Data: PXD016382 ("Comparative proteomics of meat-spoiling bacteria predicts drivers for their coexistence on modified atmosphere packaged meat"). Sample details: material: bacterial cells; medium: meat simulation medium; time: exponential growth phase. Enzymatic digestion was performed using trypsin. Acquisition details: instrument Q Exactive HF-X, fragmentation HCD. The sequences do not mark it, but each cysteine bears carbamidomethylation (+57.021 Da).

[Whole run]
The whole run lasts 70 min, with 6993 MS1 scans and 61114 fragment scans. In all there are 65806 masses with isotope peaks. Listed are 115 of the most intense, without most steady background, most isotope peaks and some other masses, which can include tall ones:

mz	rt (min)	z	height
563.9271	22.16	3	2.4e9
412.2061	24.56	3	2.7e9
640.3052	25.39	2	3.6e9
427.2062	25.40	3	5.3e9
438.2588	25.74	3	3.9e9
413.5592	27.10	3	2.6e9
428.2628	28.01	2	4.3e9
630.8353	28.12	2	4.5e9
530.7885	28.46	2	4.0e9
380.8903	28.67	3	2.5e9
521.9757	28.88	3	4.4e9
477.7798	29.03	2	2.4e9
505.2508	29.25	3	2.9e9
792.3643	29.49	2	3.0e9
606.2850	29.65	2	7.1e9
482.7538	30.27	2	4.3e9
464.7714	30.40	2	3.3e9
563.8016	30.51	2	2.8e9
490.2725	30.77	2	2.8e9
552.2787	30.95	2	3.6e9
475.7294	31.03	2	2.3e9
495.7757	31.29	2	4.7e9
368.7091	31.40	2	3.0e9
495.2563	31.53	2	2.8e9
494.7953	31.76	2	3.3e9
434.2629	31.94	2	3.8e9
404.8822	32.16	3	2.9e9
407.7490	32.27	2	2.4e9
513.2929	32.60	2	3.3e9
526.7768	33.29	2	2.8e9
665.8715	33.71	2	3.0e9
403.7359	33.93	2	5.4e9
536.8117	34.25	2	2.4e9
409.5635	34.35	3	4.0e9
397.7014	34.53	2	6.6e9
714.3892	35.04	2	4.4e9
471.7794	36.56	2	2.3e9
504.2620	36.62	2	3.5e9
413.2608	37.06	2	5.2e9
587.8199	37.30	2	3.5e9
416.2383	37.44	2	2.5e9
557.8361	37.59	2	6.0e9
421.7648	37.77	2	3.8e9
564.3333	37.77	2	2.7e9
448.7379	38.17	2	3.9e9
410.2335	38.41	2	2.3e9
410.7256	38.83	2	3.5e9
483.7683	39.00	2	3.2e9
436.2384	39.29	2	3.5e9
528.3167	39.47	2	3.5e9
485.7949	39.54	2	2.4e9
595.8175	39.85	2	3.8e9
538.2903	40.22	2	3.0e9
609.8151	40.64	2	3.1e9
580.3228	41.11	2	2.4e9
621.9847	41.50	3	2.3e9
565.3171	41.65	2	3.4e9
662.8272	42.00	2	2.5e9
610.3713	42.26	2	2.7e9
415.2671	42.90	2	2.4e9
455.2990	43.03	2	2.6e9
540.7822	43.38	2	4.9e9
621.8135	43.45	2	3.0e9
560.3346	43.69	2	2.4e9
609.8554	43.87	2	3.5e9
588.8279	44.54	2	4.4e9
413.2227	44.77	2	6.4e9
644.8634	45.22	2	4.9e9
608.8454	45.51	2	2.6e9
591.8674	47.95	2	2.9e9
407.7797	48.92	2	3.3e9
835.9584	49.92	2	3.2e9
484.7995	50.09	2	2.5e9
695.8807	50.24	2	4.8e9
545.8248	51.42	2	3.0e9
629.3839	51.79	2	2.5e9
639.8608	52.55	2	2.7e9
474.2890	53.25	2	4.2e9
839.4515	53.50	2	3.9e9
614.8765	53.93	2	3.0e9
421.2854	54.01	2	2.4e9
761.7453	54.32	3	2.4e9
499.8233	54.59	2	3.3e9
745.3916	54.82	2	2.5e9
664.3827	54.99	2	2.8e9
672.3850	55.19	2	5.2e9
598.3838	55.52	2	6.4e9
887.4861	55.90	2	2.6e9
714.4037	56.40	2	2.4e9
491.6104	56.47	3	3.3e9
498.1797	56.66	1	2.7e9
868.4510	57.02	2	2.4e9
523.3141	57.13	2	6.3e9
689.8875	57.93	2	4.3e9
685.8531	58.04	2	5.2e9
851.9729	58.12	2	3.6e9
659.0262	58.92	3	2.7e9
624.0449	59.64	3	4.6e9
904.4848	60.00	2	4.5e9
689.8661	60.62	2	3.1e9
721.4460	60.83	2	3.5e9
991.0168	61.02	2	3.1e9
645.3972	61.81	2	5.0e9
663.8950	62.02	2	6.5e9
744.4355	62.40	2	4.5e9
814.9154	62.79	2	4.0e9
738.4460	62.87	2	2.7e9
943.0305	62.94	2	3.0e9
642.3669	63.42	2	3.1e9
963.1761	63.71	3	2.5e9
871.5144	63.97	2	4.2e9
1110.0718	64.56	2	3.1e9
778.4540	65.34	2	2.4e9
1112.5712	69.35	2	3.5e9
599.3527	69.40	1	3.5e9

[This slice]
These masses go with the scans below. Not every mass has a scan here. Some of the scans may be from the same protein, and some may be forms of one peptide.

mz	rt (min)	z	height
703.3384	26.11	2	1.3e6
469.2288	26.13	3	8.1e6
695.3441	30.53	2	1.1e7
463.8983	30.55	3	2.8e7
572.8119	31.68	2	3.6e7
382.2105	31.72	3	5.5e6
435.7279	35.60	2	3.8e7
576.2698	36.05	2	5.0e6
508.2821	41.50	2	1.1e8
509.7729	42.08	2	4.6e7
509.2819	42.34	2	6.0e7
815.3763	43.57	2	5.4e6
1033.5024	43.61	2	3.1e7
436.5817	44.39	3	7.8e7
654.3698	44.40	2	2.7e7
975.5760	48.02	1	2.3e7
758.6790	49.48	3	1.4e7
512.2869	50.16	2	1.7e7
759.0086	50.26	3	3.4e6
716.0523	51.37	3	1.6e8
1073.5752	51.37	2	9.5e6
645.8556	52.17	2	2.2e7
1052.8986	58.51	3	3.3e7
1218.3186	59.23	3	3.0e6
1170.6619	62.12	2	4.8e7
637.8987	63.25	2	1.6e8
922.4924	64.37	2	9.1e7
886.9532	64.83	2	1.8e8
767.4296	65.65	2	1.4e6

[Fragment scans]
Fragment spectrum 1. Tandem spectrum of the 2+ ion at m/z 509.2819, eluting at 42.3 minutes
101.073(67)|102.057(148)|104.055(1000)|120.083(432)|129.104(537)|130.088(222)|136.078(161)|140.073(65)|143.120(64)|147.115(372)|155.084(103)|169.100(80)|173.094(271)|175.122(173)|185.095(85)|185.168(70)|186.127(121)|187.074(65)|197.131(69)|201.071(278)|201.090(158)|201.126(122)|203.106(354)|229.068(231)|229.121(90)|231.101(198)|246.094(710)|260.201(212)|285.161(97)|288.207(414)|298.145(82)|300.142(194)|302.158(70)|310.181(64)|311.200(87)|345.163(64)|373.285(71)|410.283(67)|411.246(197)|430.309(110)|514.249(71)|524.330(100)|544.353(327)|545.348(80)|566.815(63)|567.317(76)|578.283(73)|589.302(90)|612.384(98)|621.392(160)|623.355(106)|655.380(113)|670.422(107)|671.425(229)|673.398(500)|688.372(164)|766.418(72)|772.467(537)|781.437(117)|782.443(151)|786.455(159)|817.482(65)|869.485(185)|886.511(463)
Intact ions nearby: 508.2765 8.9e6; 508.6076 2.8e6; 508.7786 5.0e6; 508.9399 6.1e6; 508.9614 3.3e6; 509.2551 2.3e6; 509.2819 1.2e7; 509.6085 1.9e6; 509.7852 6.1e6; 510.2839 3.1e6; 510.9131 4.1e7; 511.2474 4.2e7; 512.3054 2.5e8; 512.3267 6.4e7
Interpretation: MNVENGLLK 99%
Assignments:
147.115: y1
260.201: y2
373.285: y3
430.309: y4
544.353: y5
673.398: y6
772.467: y7
886.511: y8
246.094: b2
345.163: b3
129.104: y1-H2O
130.088: y1-NH3
869.485: y8-NH3
229.068: b2-NH3
201.126: int VE-CO
229.121: int VE
285.161: int NGL
102.057: E immonium
104.055: M immonium

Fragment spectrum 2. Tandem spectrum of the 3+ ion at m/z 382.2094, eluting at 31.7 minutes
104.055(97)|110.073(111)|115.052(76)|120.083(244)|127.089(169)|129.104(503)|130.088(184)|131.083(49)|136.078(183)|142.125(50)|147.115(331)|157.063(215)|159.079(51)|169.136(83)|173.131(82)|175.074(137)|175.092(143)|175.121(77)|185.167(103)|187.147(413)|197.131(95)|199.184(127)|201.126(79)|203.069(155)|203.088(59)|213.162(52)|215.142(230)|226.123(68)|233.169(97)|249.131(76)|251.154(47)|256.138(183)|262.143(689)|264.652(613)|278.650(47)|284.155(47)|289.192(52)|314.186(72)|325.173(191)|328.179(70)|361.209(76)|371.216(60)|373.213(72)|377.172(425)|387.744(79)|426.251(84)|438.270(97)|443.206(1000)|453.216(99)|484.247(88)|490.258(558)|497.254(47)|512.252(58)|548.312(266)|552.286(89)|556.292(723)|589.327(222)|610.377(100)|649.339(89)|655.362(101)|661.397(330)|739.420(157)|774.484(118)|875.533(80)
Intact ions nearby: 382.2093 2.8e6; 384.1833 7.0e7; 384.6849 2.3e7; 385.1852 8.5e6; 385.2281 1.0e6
Interpretation: GRNDLVIDDK 99%
Assignments:
147.115: y1
262.143: y2
377.172: y3
490.258: y4
589.327: y5
328.179: b3
443.206: b4
556.292: b5
278.650: b5++
655.362: b6
129.104: y1-H2O
130.088: y1-NH3
Likely also present: SDAMEAIHAAK (3+), giving b2 203.069, y3 289.192, y4 426.251, y6 610.377, y7 739.420

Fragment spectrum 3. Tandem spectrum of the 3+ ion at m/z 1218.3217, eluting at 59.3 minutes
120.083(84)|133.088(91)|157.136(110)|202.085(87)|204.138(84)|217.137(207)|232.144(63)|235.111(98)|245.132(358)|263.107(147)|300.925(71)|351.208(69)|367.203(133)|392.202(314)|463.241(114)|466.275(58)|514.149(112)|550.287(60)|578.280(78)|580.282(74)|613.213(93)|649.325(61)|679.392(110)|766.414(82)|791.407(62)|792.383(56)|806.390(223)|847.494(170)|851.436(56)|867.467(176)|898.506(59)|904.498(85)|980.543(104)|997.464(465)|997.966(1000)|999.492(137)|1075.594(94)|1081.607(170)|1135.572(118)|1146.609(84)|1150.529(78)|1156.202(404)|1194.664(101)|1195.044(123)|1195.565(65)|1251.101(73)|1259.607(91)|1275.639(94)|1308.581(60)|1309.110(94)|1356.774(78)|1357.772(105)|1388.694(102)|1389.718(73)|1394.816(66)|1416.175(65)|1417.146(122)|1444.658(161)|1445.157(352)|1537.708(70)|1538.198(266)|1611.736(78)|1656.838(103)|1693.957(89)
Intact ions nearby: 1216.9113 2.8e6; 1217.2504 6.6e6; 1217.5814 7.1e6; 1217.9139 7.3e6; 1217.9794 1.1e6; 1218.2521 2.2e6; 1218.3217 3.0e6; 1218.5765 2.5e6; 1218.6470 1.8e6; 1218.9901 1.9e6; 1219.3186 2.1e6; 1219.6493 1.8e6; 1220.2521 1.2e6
Interpretation: unknown

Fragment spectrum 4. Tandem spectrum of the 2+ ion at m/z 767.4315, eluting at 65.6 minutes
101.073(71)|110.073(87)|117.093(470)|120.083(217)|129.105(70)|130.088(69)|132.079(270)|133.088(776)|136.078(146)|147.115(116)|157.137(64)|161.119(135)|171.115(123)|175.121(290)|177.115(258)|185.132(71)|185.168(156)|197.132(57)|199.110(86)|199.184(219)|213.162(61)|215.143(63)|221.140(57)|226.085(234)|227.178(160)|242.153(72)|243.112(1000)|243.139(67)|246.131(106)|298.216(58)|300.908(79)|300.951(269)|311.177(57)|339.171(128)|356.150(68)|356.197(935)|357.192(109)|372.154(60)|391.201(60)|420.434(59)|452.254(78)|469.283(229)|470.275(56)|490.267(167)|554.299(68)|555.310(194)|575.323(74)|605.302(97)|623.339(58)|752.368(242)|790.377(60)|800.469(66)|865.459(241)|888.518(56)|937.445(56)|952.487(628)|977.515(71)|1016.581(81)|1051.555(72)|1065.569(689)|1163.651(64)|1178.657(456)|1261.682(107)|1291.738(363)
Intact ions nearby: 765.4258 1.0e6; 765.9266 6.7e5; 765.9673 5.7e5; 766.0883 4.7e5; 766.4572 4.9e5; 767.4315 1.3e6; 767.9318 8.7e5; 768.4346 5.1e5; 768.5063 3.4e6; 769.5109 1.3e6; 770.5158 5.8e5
Interpretation: NQLLLSIFDVTDR 99%
Assignments:
175.121: y1
391.201: y3
490.267: y4
605.302: y5
752.368: y6
865.459: y7
952.487: y8
1065.569: y9
1178.657: y10
1291.738: y11
243.112: b2
356.197: b3
469.283: b4
226.085: b2-NH3
339.171: b3-NH3
452.254: b4-NH3
199.184: int LL-CO
227.178: int LL
242.153: int QL
101.073: Q immonium
120.083: F immonium

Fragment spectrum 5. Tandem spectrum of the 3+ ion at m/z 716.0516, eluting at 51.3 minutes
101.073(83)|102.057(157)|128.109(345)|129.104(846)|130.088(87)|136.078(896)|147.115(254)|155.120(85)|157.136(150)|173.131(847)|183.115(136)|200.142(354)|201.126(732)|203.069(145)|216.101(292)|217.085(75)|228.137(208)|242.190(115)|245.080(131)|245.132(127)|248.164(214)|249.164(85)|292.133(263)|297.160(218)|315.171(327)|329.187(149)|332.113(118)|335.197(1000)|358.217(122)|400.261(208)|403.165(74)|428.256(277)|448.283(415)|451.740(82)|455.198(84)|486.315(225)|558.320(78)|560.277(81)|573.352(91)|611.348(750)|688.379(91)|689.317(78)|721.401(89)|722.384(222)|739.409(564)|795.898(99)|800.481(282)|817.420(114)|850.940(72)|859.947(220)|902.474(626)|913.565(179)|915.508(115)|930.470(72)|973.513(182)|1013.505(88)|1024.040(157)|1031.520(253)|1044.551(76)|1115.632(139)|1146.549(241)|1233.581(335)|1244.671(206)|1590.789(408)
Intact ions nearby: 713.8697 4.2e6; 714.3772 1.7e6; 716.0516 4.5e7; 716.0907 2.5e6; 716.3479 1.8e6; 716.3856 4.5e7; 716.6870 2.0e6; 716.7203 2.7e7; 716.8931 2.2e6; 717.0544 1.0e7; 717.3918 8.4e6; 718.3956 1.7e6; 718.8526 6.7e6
Interpretation: VTNIKPFLSDEYQYISTK 99%
Assignments:
147.115: y1
248.164: y2
335.197: y3
448.283: y4
611.348: y5
739.409: y6
902.474: y7
451.740: y7++
1031.520: y8
1146.549: y9
1233.581: y10
1590.789: y13
795.898: y13++
859.947: y14++
973.513: y16++
1024.040: y17++
201.126: b2
315.171: b3
428.256: b4
800.481: b7
913.565: b8
1115.632: b10
558.320: b10++
1244.671: b11
129.104: y1-H2O
130.088: y1-NH3
721.401: y6-H2O
722.384: y6-NH3
1013.505: y8-H2O
850.940: y14-H2O++
183.115: b2-H2O
297.160: b3-H2O
173.131: a2
400.261: a4
200.142: int NI-CO
203.069: int SD
216.101: int TN
217.085: int DE-CO
228.137: int NI
242.190: int IK
245.080: int DE
245.132: int PF
292.133: int YQ
329.187: int TNI
332.113: int SDE
358.217: int PFL
455.198: int YQY
486.315: int IKPF
560.277: int PFLSD
101.073: Q immonium
102.057: E immonium
136.078: Y immonium

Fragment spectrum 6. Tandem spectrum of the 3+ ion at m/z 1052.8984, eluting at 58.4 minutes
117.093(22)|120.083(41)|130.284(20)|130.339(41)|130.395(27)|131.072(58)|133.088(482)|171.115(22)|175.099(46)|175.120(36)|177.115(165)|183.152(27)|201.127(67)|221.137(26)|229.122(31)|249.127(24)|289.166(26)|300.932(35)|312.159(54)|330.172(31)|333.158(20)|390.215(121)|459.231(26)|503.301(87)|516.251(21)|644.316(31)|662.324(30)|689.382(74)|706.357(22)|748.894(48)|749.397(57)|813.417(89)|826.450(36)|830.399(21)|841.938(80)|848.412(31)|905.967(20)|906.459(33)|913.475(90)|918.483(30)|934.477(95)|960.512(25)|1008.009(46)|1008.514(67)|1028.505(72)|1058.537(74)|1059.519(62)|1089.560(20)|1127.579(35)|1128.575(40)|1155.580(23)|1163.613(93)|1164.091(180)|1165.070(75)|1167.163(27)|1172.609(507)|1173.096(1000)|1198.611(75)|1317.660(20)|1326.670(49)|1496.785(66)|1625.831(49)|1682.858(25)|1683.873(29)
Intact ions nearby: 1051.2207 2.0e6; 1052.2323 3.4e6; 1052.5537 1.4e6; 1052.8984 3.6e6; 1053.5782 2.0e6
Interpretation: no confident match

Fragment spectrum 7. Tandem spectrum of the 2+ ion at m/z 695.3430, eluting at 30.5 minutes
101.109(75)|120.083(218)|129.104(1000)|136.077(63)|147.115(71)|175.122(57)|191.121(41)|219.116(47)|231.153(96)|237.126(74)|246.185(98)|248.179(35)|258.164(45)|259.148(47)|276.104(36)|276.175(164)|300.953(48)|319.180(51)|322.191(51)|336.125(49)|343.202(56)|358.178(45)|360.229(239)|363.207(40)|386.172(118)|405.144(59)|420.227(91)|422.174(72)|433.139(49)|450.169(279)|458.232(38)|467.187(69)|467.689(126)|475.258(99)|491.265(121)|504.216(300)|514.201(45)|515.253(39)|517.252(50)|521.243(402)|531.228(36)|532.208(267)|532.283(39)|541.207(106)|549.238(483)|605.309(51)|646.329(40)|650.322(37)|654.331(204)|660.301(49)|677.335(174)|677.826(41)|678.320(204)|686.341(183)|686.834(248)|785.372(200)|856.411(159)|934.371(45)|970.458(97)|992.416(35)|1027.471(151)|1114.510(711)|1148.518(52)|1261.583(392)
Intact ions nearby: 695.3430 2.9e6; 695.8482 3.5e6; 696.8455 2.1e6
Interpretation: KFSGNAMYATSGR 99%
Assignments:
175.122: y1
319.180: y3
491.265: y5
654.331: y6
785.372: y7
856.411: y8
1027.471: y10
1114.510: y11
1261.583: y12
276.175: b2
363.207: b3
420.227: b4
605.309: b6
970.458: b9
549.238: y11-NH3++
258.164: b2-H2O
259.148: b2-NH3
517.252: b5-NH3
101.109: a1
248.179: a2
686.341: p-H2O++
686.834: p-NH3++
120.083: F immonium
136.077: Y immonium

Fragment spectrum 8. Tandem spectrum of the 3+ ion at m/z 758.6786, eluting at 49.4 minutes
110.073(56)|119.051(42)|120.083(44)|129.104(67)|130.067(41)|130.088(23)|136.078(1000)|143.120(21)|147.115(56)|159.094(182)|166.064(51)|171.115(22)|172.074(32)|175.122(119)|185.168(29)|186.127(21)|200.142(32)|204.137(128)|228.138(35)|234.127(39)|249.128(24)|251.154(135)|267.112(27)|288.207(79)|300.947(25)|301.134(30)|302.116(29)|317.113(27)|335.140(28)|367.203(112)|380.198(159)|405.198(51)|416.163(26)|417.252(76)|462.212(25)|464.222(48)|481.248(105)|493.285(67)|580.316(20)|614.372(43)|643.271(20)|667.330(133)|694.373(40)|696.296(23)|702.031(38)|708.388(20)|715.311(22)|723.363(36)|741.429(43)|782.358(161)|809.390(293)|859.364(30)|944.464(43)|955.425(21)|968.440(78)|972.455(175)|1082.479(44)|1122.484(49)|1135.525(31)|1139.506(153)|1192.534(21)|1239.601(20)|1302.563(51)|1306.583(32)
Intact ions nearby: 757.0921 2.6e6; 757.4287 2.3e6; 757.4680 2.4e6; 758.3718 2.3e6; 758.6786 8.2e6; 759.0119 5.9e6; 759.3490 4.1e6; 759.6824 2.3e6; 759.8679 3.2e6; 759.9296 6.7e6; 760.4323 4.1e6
Interpretation: IHEISNDYYGNWDWNYGK 99%
Assignments:
147.115: y1
204.137: y2
367.203: y3
481.248: y4
667.330: y5
782.358: y6
968.440: y7
1082.479: y8
1139.506: y9
1302.563: y10
251.154: b2
380.198: b3
493.285: b4
580.316: b5
809.390: b7
405.198: b7++
972.455: b8
1135.525: b9
1192.534: b10
1306.583: b11
129.104: y1-H2O
130.088: y1-NH3
186.127: y2-H2O
464.222: y4-NH3
1122.484: y9-NH3
643.271: y10-NH3++
955.425: b8-NH3
944.464: a8
172.074: int GN
267.112: int HE
301.134: int NW
302.116: int WD
317.113: int SND
335.140: int YGN
416.163: int NWD
110.073: H immonium
136.078: Y immonium
159.094: W immonium

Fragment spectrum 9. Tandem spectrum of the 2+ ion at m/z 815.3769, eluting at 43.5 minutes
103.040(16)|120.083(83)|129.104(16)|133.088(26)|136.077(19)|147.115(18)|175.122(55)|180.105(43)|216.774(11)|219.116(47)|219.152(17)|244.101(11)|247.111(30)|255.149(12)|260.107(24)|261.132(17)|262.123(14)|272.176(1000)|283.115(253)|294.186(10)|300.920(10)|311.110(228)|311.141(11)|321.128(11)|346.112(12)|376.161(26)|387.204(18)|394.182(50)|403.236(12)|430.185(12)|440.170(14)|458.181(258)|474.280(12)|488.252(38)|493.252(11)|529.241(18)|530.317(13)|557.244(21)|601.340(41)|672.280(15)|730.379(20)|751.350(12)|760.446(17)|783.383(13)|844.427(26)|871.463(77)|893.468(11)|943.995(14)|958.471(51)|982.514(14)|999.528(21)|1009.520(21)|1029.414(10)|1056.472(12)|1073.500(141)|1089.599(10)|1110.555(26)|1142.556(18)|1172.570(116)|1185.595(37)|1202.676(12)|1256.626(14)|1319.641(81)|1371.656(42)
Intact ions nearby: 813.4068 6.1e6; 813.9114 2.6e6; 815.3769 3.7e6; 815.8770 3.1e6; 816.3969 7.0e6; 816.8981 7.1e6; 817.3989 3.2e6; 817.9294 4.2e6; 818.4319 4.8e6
Interpretation: M(+15.99)YFVDNNEITDPR 99%
Assignments:
175.122: y1
272.176: y2
387.204: y3
488.252: y4
601.340: y5
730.379: y6
844.427: y7
958.471: y8
1073.500: y9
1172.570: y10
1319.641: y11
311.110: b2
458.181: b3
672.280: b5
1029.414: b8
255.149: y2-NH3
1056.472: y9-NH3
247.111: b2-CH4SO
394.182: b3-CH4SO
440.170: b3-H2O
493.252: b4-CH4SO
283.115: a2
430.185: a3
311.141: int YF
120.083: F immonium
136.077: Y immonium

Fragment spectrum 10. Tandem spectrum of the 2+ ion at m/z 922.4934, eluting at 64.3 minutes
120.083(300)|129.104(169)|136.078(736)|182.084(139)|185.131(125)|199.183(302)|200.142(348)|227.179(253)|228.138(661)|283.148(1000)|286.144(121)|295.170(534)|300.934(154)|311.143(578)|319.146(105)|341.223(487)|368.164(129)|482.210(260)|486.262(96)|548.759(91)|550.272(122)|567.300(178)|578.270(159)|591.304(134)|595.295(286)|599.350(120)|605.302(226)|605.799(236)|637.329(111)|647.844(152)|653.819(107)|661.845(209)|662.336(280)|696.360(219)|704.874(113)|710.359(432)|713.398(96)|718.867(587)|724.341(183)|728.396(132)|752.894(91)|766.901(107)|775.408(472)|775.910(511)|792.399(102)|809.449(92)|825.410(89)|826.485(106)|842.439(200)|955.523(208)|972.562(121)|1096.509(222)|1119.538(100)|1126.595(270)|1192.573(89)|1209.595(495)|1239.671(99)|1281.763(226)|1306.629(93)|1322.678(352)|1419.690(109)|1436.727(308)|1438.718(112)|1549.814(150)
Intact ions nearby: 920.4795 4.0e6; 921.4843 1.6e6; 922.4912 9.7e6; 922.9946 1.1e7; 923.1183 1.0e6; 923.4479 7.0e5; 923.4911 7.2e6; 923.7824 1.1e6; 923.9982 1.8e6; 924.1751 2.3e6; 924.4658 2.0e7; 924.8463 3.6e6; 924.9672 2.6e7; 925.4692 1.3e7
Interpretation: YFGNIEKEDLLNLIY 99%
Assignments:
182.084: y1
295.170: y2
311.143: b2
368.164: b3
482.210: b4
595.295: b5
724.341: b6
1096.509: b9
548.759: b9++
1209.595: b10
605.302: b10++
1322.678: b11
661.845: b11++
1436.727: b12
718.867: b12++
1549.814: b13
775.408: b13++
578.270: b5-NH3
1192.573: b10-NH3
1419.690: b12-NH3
710.359: b12-NH3++
766.901: b13-NH3++
283.148: a2
567.300: a5
199.183: int LL-CO
200.142: int NI-CO
227.179: int LL
228.138: int NI
319.146: int FGN
341.223: int LLN
486.262: int KEDL
120.083: F immonium
136.078: Y immonium
605.799: b10++ M+1
775.910: b13++ M+1

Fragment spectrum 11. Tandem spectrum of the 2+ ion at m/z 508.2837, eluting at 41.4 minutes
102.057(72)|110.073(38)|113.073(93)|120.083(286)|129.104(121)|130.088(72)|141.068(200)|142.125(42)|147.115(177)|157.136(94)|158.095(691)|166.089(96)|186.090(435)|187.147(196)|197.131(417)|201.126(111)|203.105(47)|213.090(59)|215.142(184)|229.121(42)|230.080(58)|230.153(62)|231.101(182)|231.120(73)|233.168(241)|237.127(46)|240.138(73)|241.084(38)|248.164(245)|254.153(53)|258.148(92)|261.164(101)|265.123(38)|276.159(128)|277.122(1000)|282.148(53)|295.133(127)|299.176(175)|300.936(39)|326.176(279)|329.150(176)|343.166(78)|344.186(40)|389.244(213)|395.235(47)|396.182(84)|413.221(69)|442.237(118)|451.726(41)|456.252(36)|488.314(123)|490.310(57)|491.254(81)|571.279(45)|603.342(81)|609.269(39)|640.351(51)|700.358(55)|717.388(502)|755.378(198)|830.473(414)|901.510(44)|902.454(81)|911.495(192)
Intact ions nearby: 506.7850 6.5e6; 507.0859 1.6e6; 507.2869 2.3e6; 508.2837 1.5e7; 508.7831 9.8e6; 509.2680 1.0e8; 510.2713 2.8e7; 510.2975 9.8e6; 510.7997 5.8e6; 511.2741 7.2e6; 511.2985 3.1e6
Interpretation: NAINDVLEK 99%
Assignments:
147.115: y1
276.159: y2
389.244: y3
488.314: y4
603.342: y5
717.388: y6
830.473: y7
901.510: y8
186.090: b2
299.176: b3
413.221: b4
129.104: y1-H2O
130.088: y1-NH3
258.148: y2-H2O
700.358: y6-NH3
282.148: b3-NH3
158.095: a2
329.150: int NDV
343.166: int IND
442.237: int INDV
102.057: E immonium

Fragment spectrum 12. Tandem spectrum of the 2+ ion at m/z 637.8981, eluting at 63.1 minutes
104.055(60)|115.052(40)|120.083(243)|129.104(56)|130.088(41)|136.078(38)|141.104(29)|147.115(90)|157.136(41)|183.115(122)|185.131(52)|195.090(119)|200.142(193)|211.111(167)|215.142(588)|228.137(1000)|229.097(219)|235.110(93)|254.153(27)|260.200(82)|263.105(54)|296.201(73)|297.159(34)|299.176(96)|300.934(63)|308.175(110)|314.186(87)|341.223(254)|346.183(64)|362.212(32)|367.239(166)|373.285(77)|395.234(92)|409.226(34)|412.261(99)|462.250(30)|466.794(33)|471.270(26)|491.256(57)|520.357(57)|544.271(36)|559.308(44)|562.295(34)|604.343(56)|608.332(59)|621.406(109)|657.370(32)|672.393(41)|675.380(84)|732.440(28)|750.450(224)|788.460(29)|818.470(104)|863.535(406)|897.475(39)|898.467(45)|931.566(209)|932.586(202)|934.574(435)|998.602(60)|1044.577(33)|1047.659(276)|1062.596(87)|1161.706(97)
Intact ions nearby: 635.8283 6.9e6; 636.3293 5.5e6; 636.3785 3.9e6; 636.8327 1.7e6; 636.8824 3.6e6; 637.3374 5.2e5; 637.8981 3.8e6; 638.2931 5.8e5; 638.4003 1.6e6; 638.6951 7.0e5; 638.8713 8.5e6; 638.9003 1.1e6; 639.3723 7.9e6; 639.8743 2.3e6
Interpretation: INLAIETFLLK 99%
Assignments:
147.115: y1
260.200: y2
373.285: y3
520.357: y4
621.406: y5
750.450: y6
863.535: y7
934.574: y8
1047.659: y9
1161.706: y10
228.137: b2
341.223: b3
412.261: b4
129.104: y1-H2O
130.088: y1-NH3
732.440: y6-H2O
211.111: b2-NH3
395.234: b4-NH3
200.142: a2
157.136: int LA-CO
185.131: int LA
299.176: int NLA
362.212: int TFL
491.256: int IETF
120.083: F immonium

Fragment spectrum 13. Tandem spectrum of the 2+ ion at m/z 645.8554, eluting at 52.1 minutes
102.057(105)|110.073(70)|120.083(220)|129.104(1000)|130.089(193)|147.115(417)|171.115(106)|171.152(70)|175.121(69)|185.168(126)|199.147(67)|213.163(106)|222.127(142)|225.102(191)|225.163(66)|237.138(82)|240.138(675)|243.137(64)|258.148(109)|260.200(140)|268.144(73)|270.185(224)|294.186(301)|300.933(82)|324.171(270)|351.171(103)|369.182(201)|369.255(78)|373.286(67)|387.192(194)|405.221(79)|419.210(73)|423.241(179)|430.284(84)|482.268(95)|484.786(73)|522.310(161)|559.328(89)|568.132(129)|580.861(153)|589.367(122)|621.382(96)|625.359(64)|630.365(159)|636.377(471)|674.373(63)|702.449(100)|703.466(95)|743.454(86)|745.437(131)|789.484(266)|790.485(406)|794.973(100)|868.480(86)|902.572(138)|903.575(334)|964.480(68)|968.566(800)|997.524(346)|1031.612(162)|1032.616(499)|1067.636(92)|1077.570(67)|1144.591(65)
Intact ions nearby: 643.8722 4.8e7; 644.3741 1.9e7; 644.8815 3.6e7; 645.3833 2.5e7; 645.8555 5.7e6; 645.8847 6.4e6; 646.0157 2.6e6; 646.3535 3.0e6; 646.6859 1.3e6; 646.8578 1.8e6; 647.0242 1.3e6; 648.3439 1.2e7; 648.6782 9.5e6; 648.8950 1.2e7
Interpretation: (-17.03)-QRFPIGSVEFK 90%
Assignments:
147.115: y1
294.186: y2
268.144: b2
625.359: b5
868.480: b8
997.524: b9
1144.591: b10
129.104: y1-H2O
130.089: y1-NH3
405.221: y3-H2O
102.057: E immonium
120.083: F immonium
Likely also present: EKELSLSELLK (2+), giving b2 258.148, y2 260.200, y3 373.286, b3 387.192, y5 589.367, y6 702.449, y7 789.484, y8 902.572, y9 1031.612

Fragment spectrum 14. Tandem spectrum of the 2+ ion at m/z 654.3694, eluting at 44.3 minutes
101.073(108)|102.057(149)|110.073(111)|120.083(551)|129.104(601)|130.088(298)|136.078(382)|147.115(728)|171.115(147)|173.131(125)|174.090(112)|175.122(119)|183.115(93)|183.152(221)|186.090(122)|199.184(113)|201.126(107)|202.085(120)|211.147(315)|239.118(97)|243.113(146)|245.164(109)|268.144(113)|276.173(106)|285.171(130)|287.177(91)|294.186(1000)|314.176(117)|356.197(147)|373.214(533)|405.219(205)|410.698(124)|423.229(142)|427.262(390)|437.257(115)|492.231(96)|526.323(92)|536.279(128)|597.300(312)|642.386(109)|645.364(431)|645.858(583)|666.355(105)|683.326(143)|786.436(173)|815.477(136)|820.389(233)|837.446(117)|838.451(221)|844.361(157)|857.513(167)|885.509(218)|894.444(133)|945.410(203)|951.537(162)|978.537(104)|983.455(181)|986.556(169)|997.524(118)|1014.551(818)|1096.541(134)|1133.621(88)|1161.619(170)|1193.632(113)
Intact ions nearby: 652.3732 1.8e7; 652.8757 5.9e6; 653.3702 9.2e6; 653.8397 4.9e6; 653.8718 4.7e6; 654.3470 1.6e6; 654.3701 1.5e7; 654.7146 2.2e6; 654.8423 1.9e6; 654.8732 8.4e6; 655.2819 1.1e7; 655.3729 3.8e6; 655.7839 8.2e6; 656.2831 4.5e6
Relative to scan 13, the neutral mass is about 17.03 Da heavier. The peaks in common include scan 13's y1 and y2. Shifted by that mass: scan 13's b2 to 285.171, b5 to 642.386, b8 to 885.509, b9 to 1014.551, b10 to 1161.619.
Interpretation: QRFPIGSVEFK 99%
Assignments:
147.115: y1
294.186: y2
423.229: y3
666.355: y6
285.171: b2
642.386: b5
786.436: b7
885.509: b8
1014.551: b9
1161.619: b10
129.104: y1-H2O
130.088: y1-NH3
276.173: y2-H2O
405.219: y3-H2O
268.144: b2-NH3
997.524: b9-NH3
101.073: a1
857.513: a8
986.556: a9
1133.621: a10
645.364: p-H2O++
645.858: p-NH3++
171.115: int IG
102.057: E immonium
120.083: F immonium
Likely also present: LPLYHMDVYR (2+), giving y1 175.122, b2 211.147, y3 437.257, y5 683.326, y6 820.389, y7 983.455, y8 1096.541

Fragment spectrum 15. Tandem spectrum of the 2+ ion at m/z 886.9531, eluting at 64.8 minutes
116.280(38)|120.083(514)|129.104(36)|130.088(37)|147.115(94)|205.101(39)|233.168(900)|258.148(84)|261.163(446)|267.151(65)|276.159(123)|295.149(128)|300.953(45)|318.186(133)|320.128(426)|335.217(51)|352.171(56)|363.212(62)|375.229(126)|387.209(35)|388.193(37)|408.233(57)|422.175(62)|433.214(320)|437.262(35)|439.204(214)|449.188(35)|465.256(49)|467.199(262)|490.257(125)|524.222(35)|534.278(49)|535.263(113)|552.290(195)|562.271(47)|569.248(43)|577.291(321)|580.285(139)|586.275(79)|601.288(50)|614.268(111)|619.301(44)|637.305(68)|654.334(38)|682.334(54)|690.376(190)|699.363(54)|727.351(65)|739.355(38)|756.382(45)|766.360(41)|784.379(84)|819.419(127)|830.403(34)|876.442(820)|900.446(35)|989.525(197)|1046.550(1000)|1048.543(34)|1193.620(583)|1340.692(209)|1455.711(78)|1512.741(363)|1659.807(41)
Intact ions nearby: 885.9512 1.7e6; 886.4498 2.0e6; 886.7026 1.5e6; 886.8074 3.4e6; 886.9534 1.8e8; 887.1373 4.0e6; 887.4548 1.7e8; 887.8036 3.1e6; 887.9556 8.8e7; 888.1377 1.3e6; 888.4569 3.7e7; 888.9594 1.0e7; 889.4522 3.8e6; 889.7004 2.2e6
Interpretation: IFGDFFGLGEISDVEK 99%
Assignments:
147.115: y1
276.159: y2
375.229: y3
490.257: y4
577.291: y5
690.376: y6
819.419: y7
876.442: y8
989.525: y9
1046.550: y10
1193.620: y11
1340.692: y12
1455.711: y13
1512.741: y14
1659.807: y15
830.403: y15++
261.163: b2
318.186: b3
433.214: b4
580.285: b5
727.351: b6
784.379: b7
129.104: y1-H2O
130.088: y1-NH3
258.148: y2-H2O
562.271: b5-H2O
766.360: b7-H2O
233.168: a2
552.290: a5
699.363: a6
756.382: a7
205.101: int FG
267.151: int FF-CO
295.149: int FF
320.128: int FGD
352.171: int FFG
465.256: int FFGL
467.199: int FGDF
120.083: F immonium

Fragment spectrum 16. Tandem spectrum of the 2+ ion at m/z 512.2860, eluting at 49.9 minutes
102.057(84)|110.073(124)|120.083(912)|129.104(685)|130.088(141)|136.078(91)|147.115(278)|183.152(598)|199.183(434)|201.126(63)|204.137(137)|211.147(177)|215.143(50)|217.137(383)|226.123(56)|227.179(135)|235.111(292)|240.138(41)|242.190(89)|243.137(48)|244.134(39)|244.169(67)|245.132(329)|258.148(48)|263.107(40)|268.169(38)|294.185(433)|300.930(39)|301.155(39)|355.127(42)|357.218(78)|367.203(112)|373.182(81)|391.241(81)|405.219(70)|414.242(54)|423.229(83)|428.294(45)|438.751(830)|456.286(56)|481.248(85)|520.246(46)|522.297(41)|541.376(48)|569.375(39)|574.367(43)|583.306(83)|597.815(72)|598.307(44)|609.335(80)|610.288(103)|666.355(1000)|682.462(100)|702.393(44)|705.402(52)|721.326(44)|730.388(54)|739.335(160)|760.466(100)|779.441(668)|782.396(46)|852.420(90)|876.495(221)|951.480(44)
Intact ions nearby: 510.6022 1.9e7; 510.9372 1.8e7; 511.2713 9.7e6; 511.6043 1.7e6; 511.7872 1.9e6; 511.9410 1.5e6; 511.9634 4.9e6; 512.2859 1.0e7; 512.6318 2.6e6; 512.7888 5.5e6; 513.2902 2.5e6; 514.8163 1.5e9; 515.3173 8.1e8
Compared with scan 14, the neutral mass is about 284.17 Da lighter. Shared peaks include that scan's y1, y2, y3 and y6. Shifted by that mass: scan 14's b9 to 730.388 (b7 here).
Interpretation: FPIGSVEFK 99%
Assignments:
147.115: y1
294.185: y2
423.229: y3
522.297: y4
609.335: y5
666.355: y6
779.441: y7
876.495: y8
438.751: y8++
245.132: b2
730.388: b7
129.104: y1-H2O
130.088: y1-NH3
405.219: y3-H2O
217.137: a2
702.393: a7
183.152: int PI-CO
211.147: int PI
226.123: int GSV-H2O
240.138: int IGS-H2O
244.134: int GSV
258.148: int IGS
268.169: int PIG
357.218: int IGSV
102.057: E immonium
120.083: F immonium
Likely also present: LILKDVLEENYGK (3+), giving y2 204.137, b2 227.179, y3 367.203, y4 481.248, y5 610.288, b6 682.462, y6 739.335, y7 852.420

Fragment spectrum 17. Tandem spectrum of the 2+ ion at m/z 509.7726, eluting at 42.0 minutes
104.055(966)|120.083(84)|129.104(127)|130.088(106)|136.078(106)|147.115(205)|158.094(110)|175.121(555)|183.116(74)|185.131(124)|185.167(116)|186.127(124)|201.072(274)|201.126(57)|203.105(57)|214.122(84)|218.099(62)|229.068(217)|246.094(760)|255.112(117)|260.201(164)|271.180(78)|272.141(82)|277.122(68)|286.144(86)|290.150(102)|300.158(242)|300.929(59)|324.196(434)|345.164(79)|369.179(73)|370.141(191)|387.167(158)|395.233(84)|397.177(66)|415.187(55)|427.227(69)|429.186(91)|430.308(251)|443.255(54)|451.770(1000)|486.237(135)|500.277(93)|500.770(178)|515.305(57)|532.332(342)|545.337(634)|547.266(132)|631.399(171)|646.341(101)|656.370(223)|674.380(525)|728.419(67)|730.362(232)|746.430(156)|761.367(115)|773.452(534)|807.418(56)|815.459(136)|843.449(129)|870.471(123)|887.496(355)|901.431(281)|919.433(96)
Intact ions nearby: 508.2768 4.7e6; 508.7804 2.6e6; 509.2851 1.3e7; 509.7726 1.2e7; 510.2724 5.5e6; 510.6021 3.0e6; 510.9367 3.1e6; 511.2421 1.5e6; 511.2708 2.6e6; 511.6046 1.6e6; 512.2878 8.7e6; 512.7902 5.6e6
Compared with scan 1, this peptide measures about 0.98 Da heavier. Recurring here: that scan's b2, b3, y1, y2 and y4. Shifted by that mass: that scan's y5 to 545.337, y6 to 674.380, y7 to 773.452, y8 to 887.496.
Interpretation: MNVEN(+0.98)GLLK 99%
Assignments:
147.115: y1
260.201: y2
430.308: y4
545.337: y5
674.380: y6
773.452: y7
887.496: y8
246.094: b2
345.164: b3
129.104: y1-H2O
130.088: y1-NH3
656.370: y6-H2O
870.471: y8-NH3
229.068: b2-NH3
218.099: a2
500.770: p-H2O++
186.127: int NV-CO
214.122: int NV
286.144: int N(+0.98)GL
415.187: int EN(+0.98)GL
104.055: M immonium

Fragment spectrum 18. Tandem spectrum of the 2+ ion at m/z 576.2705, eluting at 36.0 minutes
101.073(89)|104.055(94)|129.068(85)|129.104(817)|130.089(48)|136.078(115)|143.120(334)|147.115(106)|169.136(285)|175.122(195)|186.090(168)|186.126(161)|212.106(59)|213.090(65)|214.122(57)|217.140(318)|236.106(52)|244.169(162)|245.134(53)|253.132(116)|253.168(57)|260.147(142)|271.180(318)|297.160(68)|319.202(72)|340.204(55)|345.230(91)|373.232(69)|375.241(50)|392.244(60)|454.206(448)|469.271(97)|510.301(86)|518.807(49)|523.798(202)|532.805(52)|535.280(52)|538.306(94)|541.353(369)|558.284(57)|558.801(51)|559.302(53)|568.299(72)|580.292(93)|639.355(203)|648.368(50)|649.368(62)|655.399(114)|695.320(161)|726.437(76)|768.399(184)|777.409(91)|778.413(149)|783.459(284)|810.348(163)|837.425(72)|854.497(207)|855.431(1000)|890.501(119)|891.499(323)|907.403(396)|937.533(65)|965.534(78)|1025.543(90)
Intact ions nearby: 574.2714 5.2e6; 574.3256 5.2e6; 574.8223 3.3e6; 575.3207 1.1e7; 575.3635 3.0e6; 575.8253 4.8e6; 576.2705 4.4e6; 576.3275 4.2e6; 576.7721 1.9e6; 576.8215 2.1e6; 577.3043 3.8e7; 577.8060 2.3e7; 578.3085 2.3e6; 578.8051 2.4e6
Interpretation: IMPDDGNSFR 99%
Assignments:
175.122: y1
580.292: y5
695.320: y6
810.348: y7
907.403: y8
454.206: y8++
245.134: b2
217.140: a2
104.055: M immonium

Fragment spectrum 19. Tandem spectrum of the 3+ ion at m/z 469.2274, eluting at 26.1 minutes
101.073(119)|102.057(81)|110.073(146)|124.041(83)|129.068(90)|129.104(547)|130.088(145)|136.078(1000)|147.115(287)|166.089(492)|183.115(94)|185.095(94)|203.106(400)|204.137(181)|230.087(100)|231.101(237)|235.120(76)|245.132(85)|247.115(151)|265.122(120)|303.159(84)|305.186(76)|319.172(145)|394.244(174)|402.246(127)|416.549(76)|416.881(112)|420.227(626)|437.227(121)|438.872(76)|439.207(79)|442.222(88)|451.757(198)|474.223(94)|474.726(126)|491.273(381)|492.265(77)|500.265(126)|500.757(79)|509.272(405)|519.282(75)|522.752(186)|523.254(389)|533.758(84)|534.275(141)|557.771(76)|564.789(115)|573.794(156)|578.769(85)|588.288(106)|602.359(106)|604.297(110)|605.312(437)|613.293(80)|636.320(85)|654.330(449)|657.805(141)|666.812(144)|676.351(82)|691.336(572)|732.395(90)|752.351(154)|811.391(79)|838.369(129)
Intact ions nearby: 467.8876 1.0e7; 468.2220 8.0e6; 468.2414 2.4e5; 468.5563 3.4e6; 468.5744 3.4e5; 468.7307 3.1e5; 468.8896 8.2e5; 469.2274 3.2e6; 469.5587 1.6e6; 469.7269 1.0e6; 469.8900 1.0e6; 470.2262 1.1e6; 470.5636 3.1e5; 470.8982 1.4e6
Compared with scan 7, the neutral mass is about 15.99 Da heavier. Shared peaks include scan 7's b4, b6, y3 and y6.
Interpretation: KFSGNAM(+15.99)YATSGR 90%
Assignments:
319.172: y3
654.330: y6
420.227: b4
534.275: b5
605.312: b6
303.159: b6++
752.351: b7
636.320: y6-H2O
588.288: b6-NH3
578.769: b11-H2O++
136.078: Y immonium

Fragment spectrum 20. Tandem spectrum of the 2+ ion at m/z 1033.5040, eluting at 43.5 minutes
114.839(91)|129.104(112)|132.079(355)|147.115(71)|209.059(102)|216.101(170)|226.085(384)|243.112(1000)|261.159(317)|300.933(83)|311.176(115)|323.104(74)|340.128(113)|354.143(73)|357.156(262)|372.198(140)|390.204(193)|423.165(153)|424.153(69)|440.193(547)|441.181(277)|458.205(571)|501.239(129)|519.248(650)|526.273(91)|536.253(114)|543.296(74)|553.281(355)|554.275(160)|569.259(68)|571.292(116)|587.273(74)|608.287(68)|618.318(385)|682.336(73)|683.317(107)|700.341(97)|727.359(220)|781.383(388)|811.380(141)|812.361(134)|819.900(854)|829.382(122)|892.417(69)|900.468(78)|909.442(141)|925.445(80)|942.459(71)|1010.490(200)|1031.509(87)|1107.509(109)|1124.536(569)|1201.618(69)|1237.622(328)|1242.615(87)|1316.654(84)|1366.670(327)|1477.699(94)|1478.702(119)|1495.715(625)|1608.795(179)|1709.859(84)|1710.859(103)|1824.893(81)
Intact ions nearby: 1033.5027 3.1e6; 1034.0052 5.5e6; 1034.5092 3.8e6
Interpretation: NQNTIEEINTQYVEENK 99%
Assignments:
147.115: y1
261.159: y2
390.204: y3
519.248: y4
618.318: y5
781.383: y6
909.442: y7
1010.490: y8
1124.536: y9
1237.622: y10
1366.670: y11
1495.715: y12
1608.795: y13
1709.859: y14
243.112: b2
357.156: b3
458.205: b4
571.292: b5
700.341: b6
829.382: b7
942.459: b8
129.104: y1-H2O
501.239: y4-H2O
892.417: y7-NH3
1107.509: y9-NH3
1477.699: y12-H2O
226.085: b2-NH3
340.128: b3-NH3
440.193: b4-H2O
441.181: b4-NH3
553.281: b5-H2O
925.445: b8-NH3
543.296: a5
216.101: int NT
1478.702: y12-H2O M+1
1710.859: y14 M+1

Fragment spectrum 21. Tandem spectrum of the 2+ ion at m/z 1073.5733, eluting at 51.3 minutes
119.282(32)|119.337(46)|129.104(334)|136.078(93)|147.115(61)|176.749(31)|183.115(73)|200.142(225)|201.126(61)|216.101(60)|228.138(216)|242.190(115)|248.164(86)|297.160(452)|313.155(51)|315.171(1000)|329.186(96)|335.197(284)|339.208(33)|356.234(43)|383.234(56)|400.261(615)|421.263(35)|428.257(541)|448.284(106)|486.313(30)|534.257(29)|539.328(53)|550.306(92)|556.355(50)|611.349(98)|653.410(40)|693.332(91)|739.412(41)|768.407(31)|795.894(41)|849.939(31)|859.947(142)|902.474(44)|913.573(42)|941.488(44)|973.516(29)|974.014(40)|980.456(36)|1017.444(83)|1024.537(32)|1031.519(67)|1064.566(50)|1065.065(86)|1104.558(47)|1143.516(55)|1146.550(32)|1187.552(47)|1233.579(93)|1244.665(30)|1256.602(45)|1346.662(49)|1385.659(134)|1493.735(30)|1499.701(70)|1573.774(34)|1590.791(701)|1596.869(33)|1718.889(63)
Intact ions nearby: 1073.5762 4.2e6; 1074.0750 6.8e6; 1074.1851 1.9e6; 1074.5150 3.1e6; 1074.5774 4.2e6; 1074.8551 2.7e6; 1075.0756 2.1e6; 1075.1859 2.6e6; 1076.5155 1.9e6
The same neutral mass as scan 5, at another charge and at about the same time. The peaks in common include that scan's y7, y8, y9, y10, y13, y13++, y14++ and y16++.
Interpretation: VTNIKPFLSDEYQYISTK 99%
Assignments:
147.115: y1
248.164: y2
335.197: y3
448.284: y4
611.349: y5
739.412: y6
902.474: y7
1031.519: y8
1146.550: y9
1233.579: y10
1346.662: y11
1493.735: y12
1590.791: y13
795.894: y13++
1718.889: y14
859.947: y14++
973.516: y16++
201.126: b2
315.171: b3
428.257: b4
556.355: b5
653.410: b6
913.573: b8
1244.665: b11
768.407: b13++
849.939: b14++
129.104: y1-H2O
1573.774: y13-NH3
183.115: b2-H2O
297.160: b3-H2O
539.328: b5-NH3
941.488: b16-NH3++
400.261: a4
1064.566: p-H2O++
1065.065: p-NH3++
200.142: int NI-CO
216.101: int TN
228.138: int NI
242.190: int IK
329.186: int TNI
356.234: int NIK
486.313: int IKPF
136.078: Y immonium
974.014: y16++ M+1

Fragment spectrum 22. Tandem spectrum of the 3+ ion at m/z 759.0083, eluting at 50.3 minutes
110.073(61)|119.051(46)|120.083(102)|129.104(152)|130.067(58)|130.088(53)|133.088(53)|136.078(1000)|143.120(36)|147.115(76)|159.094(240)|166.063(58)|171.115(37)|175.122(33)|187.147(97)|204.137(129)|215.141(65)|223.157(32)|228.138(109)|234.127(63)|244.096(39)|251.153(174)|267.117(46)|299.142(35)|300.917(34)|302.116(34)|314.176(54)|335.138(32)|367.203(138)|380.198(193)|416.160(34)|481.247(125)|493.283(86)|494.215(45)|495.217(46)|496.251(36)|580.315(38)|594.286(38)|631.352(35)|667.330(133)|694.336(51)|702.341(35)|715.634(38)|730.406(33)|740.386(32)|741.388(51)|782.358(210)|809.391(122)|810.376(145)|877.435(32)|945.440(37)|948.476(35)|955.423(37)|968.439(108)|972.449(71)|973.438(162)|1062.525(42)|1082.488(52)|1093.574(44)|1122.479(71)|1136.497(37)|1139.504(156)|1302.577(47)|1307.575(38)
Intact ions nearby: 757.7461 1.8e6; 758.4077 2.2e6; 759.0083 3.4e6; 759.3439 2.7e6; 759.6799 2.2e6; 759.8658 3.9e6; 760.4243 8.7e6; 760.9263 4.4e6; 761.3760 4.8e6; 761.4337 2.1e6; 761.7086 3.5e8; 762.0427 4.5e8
Relative to scan 8, the neutral mass is about 0.99 Da heavier. Recurring here: scan 8's y3, y4, y5, y6, y7, y8, y9 and y10. Moved by the same mass: scan 8's b7 to 810.376, b8 to 973.438, b9 to 1136.497, b11 to 1307.575.
Interpretation: IHEISN(+0.98)DYYGNWDWNYGK 95%
Assignments:
147.115: y1
204.137: y2
367.203: y3
481.247: y4
667.330: y5
782.358: y6
968.439: y7
1082.488: y8
1139.504: y9
1302.577: y10
251.153: b2
380.198: b3
493.283: b4
580.315: b5
810.376: b7
973.438: b8
1136.497: b9
1307.575: b11
129.104: y1-H2O
130.088: y1-NH3
1122.479: y9-NH3
955.423: b8-H2O
223.157: a2
945.440: a8
302.116: int WD
335.138: int YGN
416.160: int NWD
110.073: H immonium
136.078: Y immonium
159.094: W immonium

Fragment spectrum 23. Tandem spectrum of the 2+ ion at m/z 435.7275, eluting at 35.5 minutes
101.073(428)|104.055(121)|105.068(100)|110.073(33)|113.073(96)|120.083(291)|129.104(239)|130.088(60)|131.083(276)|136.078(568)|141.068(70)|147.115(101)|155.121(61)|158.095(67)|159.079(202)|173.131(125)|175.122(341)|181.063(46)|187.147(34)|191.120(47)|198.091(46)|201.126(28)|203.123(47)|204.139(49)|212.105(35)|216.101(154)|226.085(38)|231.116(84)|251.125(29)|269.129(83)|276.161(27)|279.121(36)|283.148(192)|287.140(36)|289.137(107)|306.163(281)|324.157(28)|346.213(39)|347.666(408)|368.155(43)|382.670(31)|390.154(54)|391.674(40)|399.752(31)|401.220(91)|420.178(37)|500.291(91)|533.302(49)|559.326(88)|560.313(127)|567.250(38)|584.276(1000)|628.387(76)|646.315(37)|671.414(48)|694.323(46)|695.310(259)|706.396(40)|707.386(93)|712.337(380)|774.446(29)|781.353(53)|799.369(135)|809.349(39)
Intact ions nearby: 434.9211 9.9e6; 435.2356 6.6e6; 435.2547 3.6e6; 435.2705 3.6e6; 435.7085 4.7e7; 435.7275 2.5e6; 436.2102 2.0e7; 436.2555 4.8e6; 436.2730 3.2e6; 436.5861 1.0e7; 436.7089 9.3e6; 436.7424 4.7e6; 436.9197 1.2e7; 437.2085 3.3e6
Interpretation: YFGNIEK 98%
Assignments:
147.115: y1
276.161: y2
560.313: y5
707.386: y6
129.104: y1-H2O
130.088: y1-NH3
283.148: a2
120.083: F immonium
136.078: Y immonium

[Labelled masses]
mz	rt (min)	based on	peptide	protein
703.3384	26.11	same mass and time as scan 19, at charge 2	KFSGNAM(+15.99)YATSGR	lipoate--protein ligase (A0A2R7ZZB9)
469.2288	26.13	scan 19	KFSGNAM(+15.99)YATSGR	lipoate--protein ligase (A0A2R7ZZB9)
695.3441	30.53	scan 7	KFSGNAMYATSGR	lipoate--protein ligase (A0A2R7ZZB9)
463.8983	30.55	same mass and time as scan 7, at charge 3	KFSGNAMYATSGR	lipoate--protein ligase (A0A2R7ZZB9)
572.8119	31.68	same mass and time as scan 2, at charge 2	GRNDLVIDDK	lipoate--protein ligase (A0A2R7ZZB9)
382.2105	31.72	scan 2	GRNDLVIDDK	lipoate--protein ligase (A0A2R7ZZB9)
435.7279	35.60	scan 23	YFGNIEK	lipoate--protein ligase (A0A2R7ZZB9)
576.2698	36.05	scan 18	IMPDDGNSFR	lipoate--protein ligase (A0A2R7ZZB9)
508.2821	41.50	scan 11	NAINDVLEK	lipoate--protein ligase (A0A2R7ZZB9)
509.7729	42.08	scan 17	MNVEN(+0.98)GLLK	lipoate--protein ligase (A0A2R7ZZB9)
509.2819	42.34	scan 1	MNVENGLLK	lipoate--protein ligase (A0A2R7ZZB9)
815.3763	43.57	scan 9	M(+15.99)YFVDNNEITDPR	lipoate--protein ligase (A0A2R7ZZB9)
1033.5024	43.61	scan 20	NQNTIEEINTQYVEENK	lipoate--protein ligase (A0A2R7ZZB9)
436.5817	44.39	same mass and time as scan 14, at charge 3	QRFPIGSVEFK	lipoate--protein ligase (A0A2R7ZZB9)
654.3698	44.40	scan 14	QRFPIGSVEFK	lipoate--protein ligase (A0A2R7ZZB9)
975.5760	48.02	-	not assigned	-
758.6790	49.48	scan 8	IHEISNDYYGNWDWNYGK	lipoate--protein ligase (A0A2R7ZZB9)
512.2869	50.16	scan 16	FPIGSVEFK	lipoate--protein ligase (A0A2R7ZZB9)
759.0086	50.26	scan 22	IHEISN(+0.98)DYYGNWDWNYGK	lipoate--protein ligase (A0A2R7ZZB9)
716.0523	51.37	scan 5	VTNIKPFLSDEYQYISTK	lipoate--protein ligase (A0A2R7ZZB9)
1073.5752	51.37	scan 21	VTNIKPFLSDEYQYISTK	lipoate--protein ligase (A0A2R7ZZB9)
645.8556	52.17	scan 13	(-17.03)-QRFPIGSVEFK	lipoate--protein ligase (A0A2R7ZZB9)
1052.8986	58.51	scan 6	not assigned	-
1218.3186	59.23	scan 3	not assigned	-
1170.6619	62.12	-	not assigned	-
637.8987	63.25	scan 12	INLAIETFLLK	lipoate--protein ligase (A0A2R7ZZB9)
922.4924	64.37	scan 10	YFGNIEKEDLLNLIY	lipoate--protein ligase (A0A2R7ZZB9)
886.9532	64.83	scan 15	IFGDFFGLGEISDVEK	lipoate--protein ligase (A0A2R7ZZB9)
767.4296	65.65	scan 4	NQLLLSIFDVTDR	lipoate--protein ligase (A0A2R7ZZB9)

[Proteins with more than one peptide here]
- Scans 1, 2, 4, 5, 7, 8, 9, 10, 11, 12, 13, 14, 15, 16, 17, 18, 19, 20, 21, 22 and 23: 16 peptides of lipoate--protein ligase (CKN69_08190, A0A2R7ZZB9). These scans cover residues 1-24, 47-63, 88-97, 122-144, 183-200, 204-216, 232-249, 259-278, 282-297, 307-315 and 321-335 of its 335 residues.